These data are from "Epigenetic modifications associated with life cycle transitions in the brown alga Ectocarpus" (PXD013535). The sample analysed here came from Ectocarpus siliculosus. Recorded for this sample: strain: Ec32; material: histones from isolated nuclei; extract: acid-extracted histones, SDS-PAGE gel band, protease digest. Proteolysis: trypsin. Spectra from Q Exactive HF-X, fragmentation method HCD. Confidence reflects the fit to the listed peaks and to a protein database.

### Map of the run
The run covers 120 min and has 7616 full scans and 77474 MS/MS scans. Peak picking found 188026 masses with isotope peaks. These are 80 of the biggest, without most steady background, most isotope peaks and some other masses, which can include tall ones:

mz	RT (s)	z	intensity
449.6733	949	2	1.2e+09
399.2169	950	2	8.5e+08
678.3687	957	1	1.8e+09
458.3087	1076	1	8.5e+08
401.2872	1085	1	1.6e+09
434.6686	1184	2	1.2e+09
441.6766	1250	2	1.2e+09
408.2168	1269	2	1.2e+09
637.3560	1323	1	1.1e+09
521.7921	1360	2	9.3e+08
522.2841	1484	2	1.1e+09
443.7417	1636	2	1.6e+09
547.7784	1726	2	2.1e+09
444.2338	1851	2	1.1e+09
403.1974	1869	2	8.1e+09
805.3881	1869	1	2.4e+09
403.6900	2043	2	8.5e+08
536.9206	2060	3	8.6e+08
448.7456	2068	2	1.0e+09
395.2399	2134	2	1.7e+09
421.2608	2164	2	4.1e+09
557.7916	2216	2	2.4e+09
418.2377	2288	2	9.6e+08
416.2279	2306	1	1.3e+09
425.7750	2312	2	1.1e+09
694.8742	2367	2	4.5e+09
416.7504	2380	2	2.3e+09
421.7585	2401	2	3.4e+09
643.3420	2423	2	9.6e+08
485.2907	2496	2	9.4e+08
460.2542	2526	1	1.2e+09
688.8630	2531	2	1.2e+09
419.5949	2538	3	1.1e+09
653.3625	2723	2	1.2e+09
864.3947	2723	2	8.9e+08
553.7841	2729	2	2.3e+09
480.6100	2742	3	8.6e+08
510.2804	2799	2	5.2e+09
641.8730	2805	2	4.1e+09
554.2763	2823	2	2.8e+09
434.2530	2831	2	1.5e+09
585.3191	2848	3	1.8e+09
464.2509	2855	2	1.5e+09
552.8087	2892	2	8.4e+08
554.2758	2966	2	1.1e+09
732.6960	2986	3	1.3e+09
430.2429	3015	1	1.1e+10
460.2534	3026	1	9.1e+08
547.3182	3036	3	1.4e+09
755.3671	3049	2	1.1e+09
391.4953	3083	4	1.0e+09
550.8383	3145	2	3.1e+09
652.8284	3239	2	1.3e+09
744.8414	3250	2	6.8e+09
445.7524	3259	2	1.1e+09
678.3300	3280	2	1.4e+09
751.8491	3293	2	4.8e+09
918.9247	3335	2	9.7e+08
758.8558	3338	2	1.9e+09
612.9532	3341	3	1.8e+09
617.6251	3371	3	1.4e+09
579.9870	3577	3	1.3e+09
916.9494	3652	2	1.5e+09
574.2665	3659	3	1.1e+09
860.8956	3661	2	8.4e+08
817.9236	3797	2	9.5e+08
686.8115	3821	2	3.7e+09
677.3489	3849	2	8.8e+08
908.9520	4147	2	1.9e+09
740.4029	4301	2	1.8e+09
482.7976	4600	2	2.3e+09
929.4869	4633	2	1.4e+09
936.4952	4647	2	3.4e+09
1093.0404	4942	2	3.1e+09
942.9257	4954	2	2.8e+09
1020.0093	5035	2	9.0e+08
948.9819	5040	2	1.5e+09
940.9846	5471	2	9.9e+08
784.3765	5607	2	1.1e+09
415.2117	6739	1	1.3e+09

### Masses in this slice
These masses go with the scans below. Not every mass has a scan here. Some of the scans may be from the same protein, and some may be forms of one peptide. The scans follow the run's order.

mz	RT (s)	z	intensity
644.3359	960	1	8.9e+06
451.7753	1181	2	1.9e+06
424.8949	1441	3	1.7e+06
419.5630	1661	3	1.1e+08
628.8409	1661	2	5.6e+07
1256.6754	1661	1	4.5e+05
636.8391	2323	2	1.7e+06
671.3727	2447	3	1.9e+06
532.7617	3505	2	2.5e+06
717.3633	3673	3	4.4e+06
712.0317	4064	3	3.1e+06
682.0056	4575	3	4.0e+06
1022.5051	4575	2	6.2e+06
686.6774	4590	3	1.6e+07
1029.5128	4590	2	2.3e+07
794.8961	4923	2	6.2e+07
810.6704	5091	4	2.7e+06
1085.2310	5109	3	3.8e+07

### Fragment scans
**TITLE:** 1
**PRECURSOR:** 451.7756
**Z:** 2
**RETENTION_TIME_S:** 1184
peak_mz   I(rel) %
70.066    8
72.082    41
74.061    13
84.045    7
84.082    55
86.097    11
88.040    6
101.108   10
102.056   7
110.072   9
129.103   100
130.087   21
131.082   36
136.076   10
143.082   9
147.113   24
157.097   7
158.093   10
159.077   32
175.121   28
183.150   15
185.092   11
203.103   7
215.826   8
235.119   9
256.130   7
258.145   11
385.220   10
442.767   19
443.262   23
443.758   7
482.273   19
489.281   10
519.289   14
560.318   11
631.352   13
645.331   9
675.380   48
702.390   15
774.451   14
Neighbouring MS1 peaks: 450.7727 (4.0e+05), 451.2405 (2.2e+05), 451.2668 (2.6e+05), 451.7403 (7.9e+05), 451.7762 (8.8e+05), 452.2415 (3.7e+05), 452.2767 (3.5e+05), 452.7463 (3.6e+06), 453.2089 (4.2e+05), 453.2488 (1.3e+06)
Peptide matches:
1) KVGVVSSAR, probability 99%
Peaks accounted for: 72.08 -> immonium V; 84.08 -> immonium K-NH3; 101.11 -> a1; 158.09 -> y1-NH3; 175.12 -> y1; 442.77 -> precursor-H2O^2+; 443.26 -> precursor-NH3^2+; 519.29 -> y5; 675.38 -> y7; 774.45 -> y8
Another precursor seems to contribute: TGVYPHTK, charge 2, m/z 451.74; its peaks: 147.11 -> y1; 159.08 -> b2; 258.15 -> b3; 385.22 -> y3; 482.27 -> y4; 645.33 -> y5

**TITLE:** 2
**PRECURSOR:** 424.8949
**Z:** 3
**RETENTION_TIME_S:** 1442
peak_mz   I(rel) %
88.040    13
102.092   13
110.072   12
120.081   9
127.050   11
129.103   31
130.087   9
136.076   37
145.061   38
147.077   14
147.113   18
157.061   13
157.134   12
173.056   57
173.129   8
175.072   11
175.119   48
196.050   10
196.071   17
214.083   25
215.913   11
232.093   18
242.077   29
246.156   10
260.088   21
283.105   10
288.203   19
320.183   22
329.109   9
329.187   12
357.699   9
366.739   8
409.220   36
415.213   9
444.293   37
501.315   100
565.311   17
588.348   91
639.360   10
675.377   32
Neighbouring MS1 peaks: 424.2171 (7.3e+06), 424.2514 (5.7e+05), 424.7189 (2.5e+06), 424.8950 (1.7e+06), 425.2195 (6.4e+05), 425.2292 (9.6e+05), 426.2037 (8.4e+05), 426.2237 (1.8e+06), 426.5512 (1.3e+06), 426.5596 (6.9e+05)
Peptide matches:
1) ITH[+15.9949]ATPAGVYAR, probability 25%
2) ITHATP[+15.9949]AGVYAR, probability 15%
Localization is not certain.
Peaks accounted for (best match): 110.07 -> immonium H; 136.08 -> immonium Y; 175.12 -> y1; 246.16 -> y2; 409.22 -> y3; 565.31 -> y5

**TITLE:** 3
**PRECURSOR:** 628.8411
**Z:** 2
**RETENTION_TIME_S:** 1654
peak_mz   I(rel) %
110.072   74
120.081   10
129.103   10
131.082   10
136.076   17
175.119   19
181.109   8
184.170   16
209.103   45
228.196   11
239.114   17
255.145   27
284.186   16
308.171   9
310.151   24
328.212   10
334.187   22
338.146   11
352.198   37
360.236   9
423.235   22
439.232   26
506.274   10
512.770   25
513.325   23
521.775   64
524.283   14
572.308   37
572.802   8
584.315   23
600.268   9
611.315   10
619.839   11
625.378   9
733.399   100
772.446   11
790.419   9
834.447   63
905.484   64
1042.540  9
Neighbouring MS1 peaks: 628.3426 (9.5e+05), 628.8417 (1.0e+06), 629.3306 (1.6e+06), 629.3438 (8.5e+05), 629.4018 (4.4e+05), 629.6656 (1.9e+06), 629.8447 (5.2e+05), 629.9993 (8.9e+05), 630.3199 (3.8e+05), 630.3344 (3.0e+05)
Peptide matches:
1) ITHATPAGVYAR, probability 99%
Peaks accounted for: 110.07 -> immonium H; 136.08 -> immonium Y; 175.12 -> y1; 181.11 -> internal HA-CO; 209.10 -> internal HA; 239.11 -> internal TH; 310.15 -> internal THA; 334.19 -> b3-H2O; 352.20 -> b3; 423.24 -> b4; 512.77 -> y10-H2O^2+; 521.78 -> y10^2+; 524.28 -> b5; 619.84 -> precursor-H2O^2+; 733.40 -> y7; 834.45 -> y8; 905.48 -> y9; 1042.54 -> y10

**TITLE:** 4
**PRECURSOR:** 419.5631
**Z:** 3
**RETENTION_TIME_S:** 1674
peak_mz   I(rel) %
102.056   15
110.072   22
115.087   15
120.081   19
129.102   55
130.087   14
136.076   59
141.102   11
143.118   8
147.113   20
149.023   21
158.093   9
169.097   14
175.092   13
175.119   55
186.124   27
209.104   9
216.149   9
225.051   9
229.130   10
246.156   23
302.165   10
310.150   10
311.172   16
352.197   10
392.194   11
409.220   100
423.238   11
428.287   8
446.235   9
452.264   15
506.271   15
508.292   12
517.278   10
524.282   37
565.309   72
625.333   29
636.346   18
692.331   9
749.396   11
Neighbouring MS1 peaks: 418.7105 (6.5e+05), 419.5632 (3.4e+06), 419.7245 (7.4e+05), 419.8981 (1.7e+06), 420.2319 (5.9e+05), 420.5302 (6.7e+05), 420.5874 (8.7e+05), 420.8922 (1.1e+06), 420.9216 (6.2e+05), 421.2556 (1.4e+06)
The same neutral mass as scan 3, at another charge and at about the same time. Recurring here: scan 3's b3, b4, b5 and y1.
Peptide matches:
1) ITHATPAGVYAR, probability 99%
Peaks accounted for: 110.07 -> immonium H; 136.08 -> immonium Y; 141.10 -> internal PA-CO; 158.09 -> y1-NH3; 169.10 -> internal PA; 175.12 -> y1; 209.10 -> internal HA; 229.13 -> y2-NH3; 246.16 -> y2; 302.17 -> b6-H2O^2+; 310.15 -> internal THA; 311.17 -> b6^2+; 352.20 -> b3; 392.19 -> y3-NH3; 409.22 -> y3; 423.24 -> b4; 506.27 -> b10^2+; 508.29 -> y4; 524.28 -> b5; 565.31 -> y5; 636.35 -> y6; 749.40 -> b8

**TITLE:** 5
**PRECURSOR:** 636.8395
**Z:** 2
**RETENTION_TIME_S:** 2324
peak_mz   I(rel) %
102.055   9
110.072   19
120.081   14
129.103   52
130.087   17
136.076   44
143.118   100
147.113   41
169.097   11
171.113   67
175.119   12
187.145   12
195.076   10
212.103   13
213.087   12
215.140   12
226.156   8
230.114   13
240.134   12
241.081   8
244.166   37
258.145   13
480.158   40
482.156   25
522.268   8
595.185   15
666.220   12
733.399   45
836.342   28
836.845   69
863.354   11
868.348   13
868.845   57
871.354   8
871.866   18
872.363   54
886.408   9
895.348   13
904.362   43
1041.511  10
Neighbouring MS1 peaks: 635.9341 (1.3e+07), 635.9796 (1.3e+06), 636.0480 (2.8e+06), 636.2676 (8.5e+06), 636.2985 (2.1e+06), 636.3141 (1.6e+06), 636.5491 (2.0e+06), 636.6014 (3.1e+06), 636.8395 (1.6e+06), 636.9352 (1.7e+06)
Peptide matches: no reliable match

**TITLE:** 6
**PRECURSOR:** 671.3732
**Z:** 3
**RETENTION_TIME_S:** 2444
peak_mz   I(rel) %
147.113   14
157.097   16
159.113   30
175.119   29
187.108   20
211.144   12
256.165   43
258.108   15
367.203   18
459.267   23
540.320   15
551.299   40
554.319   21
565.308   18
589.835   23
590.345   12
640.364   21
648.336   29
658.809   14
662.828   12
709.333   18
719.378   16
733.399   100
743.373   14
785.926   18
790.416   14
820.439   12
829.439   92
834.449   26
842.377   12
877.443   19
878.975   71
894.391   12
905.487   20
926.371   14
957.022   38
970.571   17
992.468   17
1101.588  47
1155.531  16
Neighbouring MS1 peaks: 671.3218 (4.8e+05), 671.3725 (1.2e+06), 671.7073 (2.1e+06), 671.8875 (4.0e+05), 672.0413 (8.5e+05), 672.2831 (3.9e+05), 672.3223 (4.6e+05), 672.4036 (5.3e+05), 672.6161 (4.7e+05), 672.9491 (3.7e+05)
Against scan 3, the neutral mass is about 755.43 Da heavier. Recurring here: scan 3's y1, y7, y8 and y9.
Peptide matches:
1) VGVVSSARITHATPAGVYAR, probability 99%
Peaks accounted for: 157.10 -> b2; 159.11 -> internal VS-CO; 175.12 -> y1; 187.11 -> internal VS; 256.17 -> b3; 367.20 -> y7^2+; 554.32 -> b11^2+; 565.31 -> y5; 589.84 -> b12^2+; 640.36 -> b13^2+; 733.40 -> y7; 785.93 -> y15^2+; 820.44 -> y16-H2O^2+; 829.44 -> y16^2+; 834.45 -> y8; 878.98 -> y17^2+; 905.49 -> y9; 957.02 -> y19^2+; 970.57 -> b10

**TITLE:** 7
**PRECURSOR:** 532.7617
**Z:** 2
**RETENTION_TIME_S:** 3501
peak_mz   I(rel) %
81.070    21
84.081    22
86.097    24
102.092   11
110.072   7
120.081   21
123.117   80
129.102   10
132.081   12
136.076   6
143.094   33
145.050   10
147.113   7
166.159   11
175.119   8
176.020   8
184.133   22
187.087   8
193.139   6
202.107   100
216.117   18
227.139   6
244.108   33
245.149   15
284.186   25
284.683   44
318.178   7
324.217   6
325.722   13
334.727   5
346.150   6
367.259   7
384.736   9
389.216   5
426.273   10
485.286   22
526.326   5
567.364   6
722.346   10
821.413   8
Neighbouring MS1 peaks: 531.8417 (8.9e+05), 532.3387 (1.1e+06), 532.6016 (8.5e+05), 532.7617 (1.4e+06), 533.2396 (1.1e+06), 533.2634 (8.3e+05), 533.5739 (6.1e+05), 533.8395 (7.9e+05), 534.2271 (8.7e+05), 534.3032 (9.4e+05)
Peptide matches:
1) GWVDFAAGGGK, probability 90%
Peaks accounted for: 84.08 -> immonium K-NH3; 120.08 -> immonium F; 129.10 -> y1-H2O; 147.11 -> y1; 244.11 -> b2; 318.18 -> y4; 389.22 -> y5; 722.35 -> y8; 821.41 -> y9

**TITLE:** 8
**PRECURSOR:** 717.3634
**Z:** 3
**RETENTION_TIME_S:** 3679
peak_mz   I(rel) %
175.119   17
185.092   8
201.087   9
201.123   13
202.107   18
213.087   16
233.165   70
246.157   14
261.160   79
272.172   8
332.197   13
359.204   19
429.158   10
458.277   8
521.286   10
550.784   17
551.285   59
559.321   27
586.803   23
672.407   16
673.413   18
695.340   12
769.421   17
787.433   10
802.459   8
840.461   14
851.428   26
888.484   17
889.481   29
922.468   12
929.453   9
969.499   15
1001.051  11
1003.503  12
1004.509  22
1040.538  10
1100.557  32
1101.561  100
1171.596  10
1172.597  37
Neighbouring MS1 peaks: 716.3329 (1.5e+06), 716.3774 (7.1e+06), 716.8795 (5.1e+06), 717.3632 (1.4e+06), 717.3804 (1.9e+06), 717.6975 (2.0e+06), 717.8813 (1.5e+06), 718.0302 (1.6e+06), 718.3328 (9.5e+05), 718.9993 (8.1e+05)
Peptide matches:
1) VDGRDLIAEASTAGVM[+15.9949]TAQTK, probability 90%
Peaks accounted for: 695.34 -> y6; 769.42 -> b7; 787.43 -> y8-CH4SO; 840.46 -> b8; 851.43 -> y8; 922.47 -> y9; 969.50 -> b9; 1040.54 -> b10
Another precursor seems to contribute: FLAPDSEITVSPR, charge 2, m/z 716.38; its peaks: 175.12 -> y1; 261.16 -> b2; 272.17 -> y2; 332.20 -> b3; 359.20 -> y3; 559.32 -> y5; 672.41 -> y6; 888.48 -> y8; 1003.50 -> y9; 1100.56 -> y10; 1171.60 -> y11

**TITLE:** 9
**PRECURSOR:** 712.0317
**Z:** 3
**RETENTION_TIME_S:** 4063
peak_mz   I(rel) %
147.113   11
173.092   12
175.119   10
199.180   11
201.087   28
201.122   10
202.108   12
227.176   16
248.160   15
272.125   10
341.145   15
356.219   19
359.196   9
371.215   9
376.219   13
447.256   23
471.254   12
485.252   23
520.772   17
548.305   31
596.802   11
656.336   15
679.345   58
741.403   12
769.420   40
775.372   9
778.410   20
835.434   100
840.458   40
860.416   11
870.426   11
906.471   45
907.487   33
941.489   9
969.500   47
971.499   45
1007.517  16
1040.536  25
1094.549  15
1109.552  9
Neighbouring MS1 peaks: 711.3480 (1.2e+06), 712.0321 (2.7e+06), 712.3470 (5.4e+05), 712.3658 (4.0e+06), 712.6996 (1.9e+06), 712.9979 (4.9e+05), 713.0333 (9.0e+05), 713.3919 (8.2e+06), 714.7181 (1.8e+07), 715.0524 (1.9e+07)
Against scan 8, this peptide measures about 16.00 Da lighter. The peaks in common include that scan's b7, b8, b9 and b10. Shifted by that mass: that scan's y6 to 679.35, y8 to 835.43, y9 to 906.47.
Peptide matches:
1) VDGRDLIAEASTAGVMTAQTK, probability 99%
Peaks accounted for: 147.11 -> y1; 173.09 -> internal TA; 199.18 -> internal LI-CO; 201.09 -> internal AE; 227.18 -> internal LI; 248.16 -> y2; 272.13 -> b3; 359.20 -> y3-NH3; 376.22 -> y3; 447.26 -> y4; 485.25 -> b9^2+; 520.77 -> b10^2+; 548.31 -> y5; 656.34 -> b6; 679.35 -> y6; 769.42 -> b7; 778.41 -> y7; 835.43 -> y8; 840.46 -> b8; 906.47 -> y9; 969.50 -> b9; 1007.52 -> y10; 1040.54 -> b10; 1094.55 -> y11; 1109.55 -> b11-H2O

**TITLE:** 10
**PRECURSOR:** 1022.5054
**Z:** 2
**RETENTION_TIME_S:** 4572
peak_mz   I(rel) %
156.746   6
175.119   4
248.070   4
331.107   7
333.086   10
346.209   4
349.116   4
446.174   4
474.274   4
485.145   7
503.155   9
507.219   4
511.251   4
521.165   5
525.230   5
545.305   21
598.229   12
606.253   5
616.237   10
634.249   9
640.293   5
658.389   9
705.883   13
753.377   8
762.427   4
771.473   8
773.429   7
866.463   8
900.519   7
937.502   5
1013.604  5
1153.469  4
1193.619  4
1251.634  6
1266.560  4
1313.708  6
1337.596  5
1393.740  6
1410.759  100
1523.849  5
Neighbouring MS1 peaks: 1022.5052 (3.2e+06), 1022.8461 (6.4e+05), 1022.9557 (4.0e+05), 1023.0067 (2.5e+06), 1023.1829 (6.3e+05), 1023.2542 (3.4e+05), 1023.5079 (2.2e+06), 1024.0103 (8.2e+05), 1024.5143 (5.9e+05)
Peptide matches:
1) GDC[+57.0215]STLPGNELELIAQQAK, probability 99%
Peaks accounted for: 248.07 -> internal C[+57.0215]S; 331.11 -> internal C[+57.0215]ST-H2O; 333.09 -> b3; 346.21 -> y3; 349.12 -> internal C[+57.0215]ST; 474.27 -> y4; 503.16 -> b5-H2O; 511.25 -> internal PGNEL; 521.17 -> b5; 545.31 -> y5; 606.25 -> a6; 616.24 -> b6-H2O; 634.25 -> b6; 640.29 -> internal PGNELE; 658.39 -> y6; 705.88 -> y13^2+; 762.43 -> y14^2+; 771.47 -> y7; 900.52 -> y8; 1013.60 -> y9; 1313.71 -> y12; 1393.74 -> y13-NH3; 1410.76 -> y13; 1523.85 -> y14

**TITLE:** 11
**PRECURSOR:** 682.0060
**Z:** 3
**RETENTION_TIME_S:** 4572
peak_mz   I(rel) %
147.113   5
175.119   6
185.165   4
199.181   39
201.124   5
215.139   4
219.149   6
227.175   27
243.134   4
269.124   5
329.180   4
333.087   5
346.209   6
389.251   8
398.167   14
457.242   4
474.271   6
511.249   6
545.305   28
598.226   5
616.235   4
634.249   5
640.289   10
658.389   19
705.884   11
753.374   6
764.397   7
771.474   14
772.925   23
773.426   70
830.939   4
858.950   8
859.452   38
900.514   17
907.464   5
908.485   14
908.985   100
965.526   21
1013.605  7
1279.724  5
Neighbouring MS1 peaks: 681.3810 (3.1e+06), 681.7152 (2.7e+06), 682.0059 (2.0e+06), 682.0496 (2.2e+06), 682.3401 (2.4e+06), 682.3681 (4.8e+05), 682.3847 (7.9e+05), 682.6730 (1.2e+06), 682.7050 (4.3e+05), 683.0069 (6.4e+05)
Same neutral mass as scan 10, at another charge and at about the same time. The peaks in common include scan 10's y3, y4, y5, y6, y7, y8, y9 and y13^2+.
Peptide matches:
1) GDC[+57.0215]STLPGNELELIAQQAK, probability 99%
Peaks accounted for: 147.11 -> y1; 201.12 -> y2-NH3; 269.12 -> internal PGN; 329.18 -> y3-NH3; 333.09 -> b3; 346.21 -> y3; 398.17 -> internal PGNE; 457.24 -> y4-NH3; 474.27 -> y4; 511.25 -> internal PGNEL; 545.31 -> y5; 616.24 -> b6-H2O; 634.25 -> b6; 658.39 -> y6; 705.88 -> y13^2+; 771.47 -> y7; 900.51 -> y8; 1013.61 -> y9

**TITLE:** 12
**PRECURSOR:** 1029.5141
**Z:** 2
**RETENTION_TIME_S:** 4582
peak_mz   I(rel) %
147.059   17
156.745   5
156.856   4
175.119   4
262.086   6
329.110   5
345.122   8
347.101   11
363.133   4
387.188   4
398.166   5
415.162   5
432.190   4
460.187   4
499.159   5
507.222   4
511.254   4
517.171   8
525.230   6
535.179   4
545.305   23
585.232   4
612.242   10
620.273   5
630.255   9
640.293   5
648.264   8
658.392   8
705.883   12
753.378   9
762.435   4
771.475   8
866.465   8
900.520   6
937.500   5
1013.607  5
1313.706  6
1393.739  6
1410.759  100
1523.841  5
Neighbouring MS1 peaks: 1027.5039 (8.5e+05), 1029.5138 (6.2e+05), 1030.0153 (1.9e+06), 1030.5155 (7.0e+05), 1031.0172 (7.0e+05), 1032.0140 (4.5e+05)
Peptide matches: no confident match

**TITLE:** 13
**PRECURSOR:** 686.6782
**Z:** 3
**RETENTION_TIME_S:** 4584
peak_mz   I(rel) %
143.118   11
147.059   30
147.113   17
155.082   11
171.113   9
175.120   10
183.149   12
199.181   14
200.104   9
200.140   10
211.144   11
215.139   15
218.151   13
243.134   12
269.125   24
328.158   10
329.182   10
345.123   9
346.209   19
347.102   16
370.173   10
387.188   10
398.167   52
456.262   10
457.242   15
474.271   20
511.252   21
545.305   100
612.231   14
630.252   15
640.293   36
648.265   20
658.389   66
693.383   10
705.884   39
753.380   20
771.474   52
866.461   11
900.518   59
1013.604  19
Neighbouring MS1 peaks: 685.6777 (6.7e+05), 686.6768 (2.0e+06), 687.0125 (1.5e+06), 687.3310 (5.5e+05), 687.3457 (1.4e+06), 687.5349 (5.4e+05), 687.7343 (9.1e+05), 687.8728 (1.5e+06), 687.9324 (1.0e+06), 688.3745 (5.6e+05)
Relative to scan 10, this peptide measures about 14.02 Da heavier. The peaks in common include scan 10's y3, y4, y5, y6, y7, y8, y9 and y13^2+. Shifted by that mass: scan 10's b3 to 347.10, b6 to 648.27.
Peptide matches:
1) GDC[+71.0371]STLPGNELELIAQQAK, probability 70%
Peaks accounted for: 147.11 -> y1; 155.08 -> internal PG; 183.15 -> internal LP-CO; 200.10 -> internal AQ; 200.14 -> y2-H2O; 211.14 -> internal LP; 215.14 -> internal TL; 218.15 -> y2; 243.13 -> internal EL; 269.13 -> internal PGN; 329.18 -> y3-NH3; 346.21 -> y3; 347.10 -> b3; 398.17 -> internal PGNE; 457.24 -> y4-NH3; 474.27 -> y4; 511.25 -> internal PGNEL; 545.31 -> y5; 630.25 -> b6-H2O; 640.29 -> internal PGNELE; 648.27 -> b6; 658.39 -> y6; 705.88 -> y13^2+; 771.47 -> y7; 900.52 -> y8; 1013.60 -> y9

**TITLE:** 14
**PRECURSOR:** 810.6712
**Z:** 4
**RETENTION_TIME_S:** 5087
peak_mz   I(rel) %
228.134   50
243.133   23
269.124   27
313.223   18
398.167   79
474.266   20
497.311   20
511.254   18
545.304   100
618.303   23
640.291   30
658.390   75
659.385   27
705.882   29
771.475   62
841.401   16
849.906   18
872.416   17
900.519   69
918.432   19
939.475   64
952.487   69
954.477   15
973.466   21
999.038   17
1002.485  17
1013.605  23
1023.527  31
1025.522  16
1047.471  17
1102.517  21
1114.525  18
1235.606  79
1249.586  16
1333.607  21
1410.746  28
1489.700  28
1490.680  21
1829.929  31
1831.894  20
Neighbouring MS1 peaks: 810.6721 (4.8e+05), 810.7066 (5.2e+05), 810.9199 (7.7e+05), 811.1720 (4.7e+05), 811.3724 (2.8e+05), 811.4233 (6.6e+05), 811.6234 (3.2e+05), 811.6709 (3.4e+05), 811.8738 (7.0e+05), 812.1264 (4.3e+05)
Relative to scan 10, this peptide measures about 1195.66 Da heavier. The peaks in common include scan 10's y4, y5, y6, y7, y8, y9, y13 and y13^2+. Moved by the same mass: that scan's b6 to 1829.93 (b18 here).
Peptide matches:
1) AGVIGVSEDVIRGDC[+57.0215]STLPGNELELIAQQAK, probability 90%
Peaks accounted for: 228.13 -> b3; 243.13 -> internal EL; 269.12 -> internal PGN; 398.17 -> internal PGNE; 474.27 -> y4; 497.31 -> b6; 511.25 -> internal PGNEL; 545.30 -> y5; 640.29 -> internal PGNELE; 658.39 -> y6; 705.88 -> y13^2+; 771.48 -> y7; 849.91 -> b17-H2O^2+; 900.52 -> y8; 1013.61 -> y9; 1410.75 -> y13; 1829.93 -> b18

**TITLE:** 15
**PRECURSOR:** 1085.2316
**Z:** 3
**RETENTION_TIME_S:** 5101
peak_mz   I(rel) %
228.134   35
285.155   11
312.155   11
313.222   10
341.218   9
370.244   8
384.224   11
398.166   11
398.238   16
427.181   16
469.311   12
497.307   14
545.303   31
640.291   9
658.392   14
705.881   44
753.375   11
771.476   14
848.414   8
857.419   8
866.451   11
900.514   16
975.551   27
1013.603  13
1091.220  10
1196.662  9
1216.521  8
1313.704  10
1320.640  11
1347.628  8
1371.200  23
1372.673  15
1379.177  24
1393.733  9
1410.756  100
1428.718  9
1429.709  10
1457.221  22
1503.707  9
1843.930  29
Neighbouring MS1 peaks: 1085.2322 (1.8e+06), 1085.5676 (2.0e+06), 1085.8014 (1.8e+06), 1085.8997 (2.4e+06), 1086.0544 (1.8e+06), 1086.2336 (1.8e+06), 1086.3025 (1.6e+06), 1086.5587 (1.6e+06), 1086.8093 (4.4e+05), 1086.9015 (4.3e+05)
Peptide matches:
1) AGVIGVSEDVIRGDC[+71.0371]STLPGNELELIAQQAK, probability 35%
Peaks accounted for: 228.13 -> b3; 313.22 -> a4; 341.22 -> b4; 370.24 -> a5; 398.17 -> internal PGNE; 398.24 -> b5; 469.31 -> a6; 497.31 -> b6; 545.30 -> y5; 640.29 -> internal PGNELE; 658.39 -> y6; 705.88 -> y13^2+; 771.48 -> y7; 900.51 -> y8; 1013.60 -> y9; 1196.66 -> b12; 1313.70 -> y12; 1379.18 -> y25^2+; 1393.73 -> y13-NH3; 1410.76 -> y13; 1428.72 -> y26^2+; 1457.22 -> y27^2+; 1843.93 -> b18

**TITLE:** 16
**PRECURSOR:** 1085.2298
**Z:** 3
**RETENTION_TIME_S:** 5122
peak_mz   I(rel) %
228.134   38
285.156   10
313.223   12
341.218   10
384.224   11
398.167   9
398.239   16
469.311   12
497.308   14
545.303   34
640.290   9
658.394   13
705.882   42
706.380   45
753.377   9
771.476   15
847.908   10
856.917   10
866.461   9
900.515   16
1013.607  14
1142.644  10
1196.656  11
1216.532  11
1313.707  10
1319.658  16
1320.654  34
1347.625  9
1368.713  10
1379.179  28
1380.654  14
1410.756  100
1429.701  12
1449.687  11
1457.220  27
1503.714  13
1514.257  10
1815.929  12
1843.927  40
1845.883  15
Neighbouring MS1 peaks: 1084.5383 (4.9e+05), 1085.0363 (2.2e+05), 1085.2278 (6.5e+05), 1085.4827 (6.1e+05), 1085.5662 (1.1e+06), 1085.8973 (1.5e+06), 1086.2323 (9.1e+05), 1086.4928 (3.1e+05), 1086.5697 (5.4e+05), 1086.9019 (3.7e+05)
Peptide matches:
1) AGVIGVSEDVIRGDC[+71.0371]STLPGNELELIAQQAK, probability 35%
Peaks accounted for: 228.13 -> b3; 313.22 -> a4; 341.22 -> b4; 398.17 -> internal PGNE; 398.24 -> b5; 469.31 -> a6; 497.31 -> b6; 545.30 -> y5; 640.29 -> internal PGNELE; 658.39 -> y6; 705.88 -> y13^2+; 706.38 -> y13^2+ M+1; 771.48 -> y7; 856.92 -> b17-H2O^2+; 900.52 -> y8; 1013.61 -> y9; 1142.64 -> y10; 1196.66 -> b12; 1313.71 -> y12; 1368.71 -> b14; 1379.18 -> y25^2+; 1410.76 -> y13; 1457.22 -> y27^2+; 1815.93 -> a18; 1843.93 -> b18

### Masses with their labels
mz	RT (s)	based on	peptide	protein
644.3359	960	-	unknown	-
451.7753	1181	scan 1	KVGVVSSAR	alkaline phosphatase (D7FQ12)
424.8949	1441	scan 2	ITH[+15.9949]ATPAGVYAR (only a guess)	alkaline phosphatase (D7FQ12), if the peptide is right
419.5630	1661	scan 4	ITHATPAGVYAR	alkaline phosphatase (D7FQ12)
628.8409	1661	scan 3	ITHATPAGVYAR	alkaline phosphatase (D7FQ12)
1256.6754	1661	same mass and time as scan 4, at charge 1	ITHATPAGVYAR	alkaline phosphatase (D7FQ12)
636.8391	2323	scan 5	unknown	-
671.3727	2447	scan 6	VGVVSSARITHATPAGVYAR	alkaline phosphatase (D7FQ12)
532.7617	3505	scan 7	GWVDFAAGGGK	alkaline phosphatase (D7FQ12)
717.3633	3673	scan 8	VDGRDLIAEASTAGVM[+15.9949]TAQTK	alkaline phosphatase (D7FQ12)
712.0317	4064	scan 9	VDGRDLIAEASTAGVMTAQTK	alkaline phosphatase (D7FQ12)
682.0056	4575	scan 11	GDC[+57.0215]STLPGNELELIAQQAK	alkaline phosphatase (D7FQ12)
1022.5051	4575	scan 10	GDC[+57.0215]STLPGNELELIAQQAK	alkaline phosphatase (D7FQ12)
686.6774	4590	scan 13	GDC[+71.0371]STLPGNELELIAQQAK (uncertain)	alkaline phosphatase (D7FQ12), if the peptide is right
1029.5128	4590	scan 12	unknown	-
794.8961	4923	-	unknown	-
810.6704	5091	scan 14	AGVIGVSEDVIRGDC[+57.0215]STLPGNELELIAQQAK	alkaline phosphatase (D7FQ12)
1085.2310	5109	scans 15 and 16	AGVIGVSEDVIRGDC[+71.0371]STLPGNELELIAQQAK (only a guess)	alkaline phosphatase (D7FQ12), if the peptide is right

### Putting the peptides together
- Scans 1, 3, 4, 6, 7, 8, 9, 10, 11 and 14: 7 peptides of alkaline phosphatase (Esi_0002_0097, D7FQ12). These scans cover residues 120-150, 155-175, 208-218 and 237-257 of its 511 residues. Scans 2, 13, 15 and 16 may belong here too.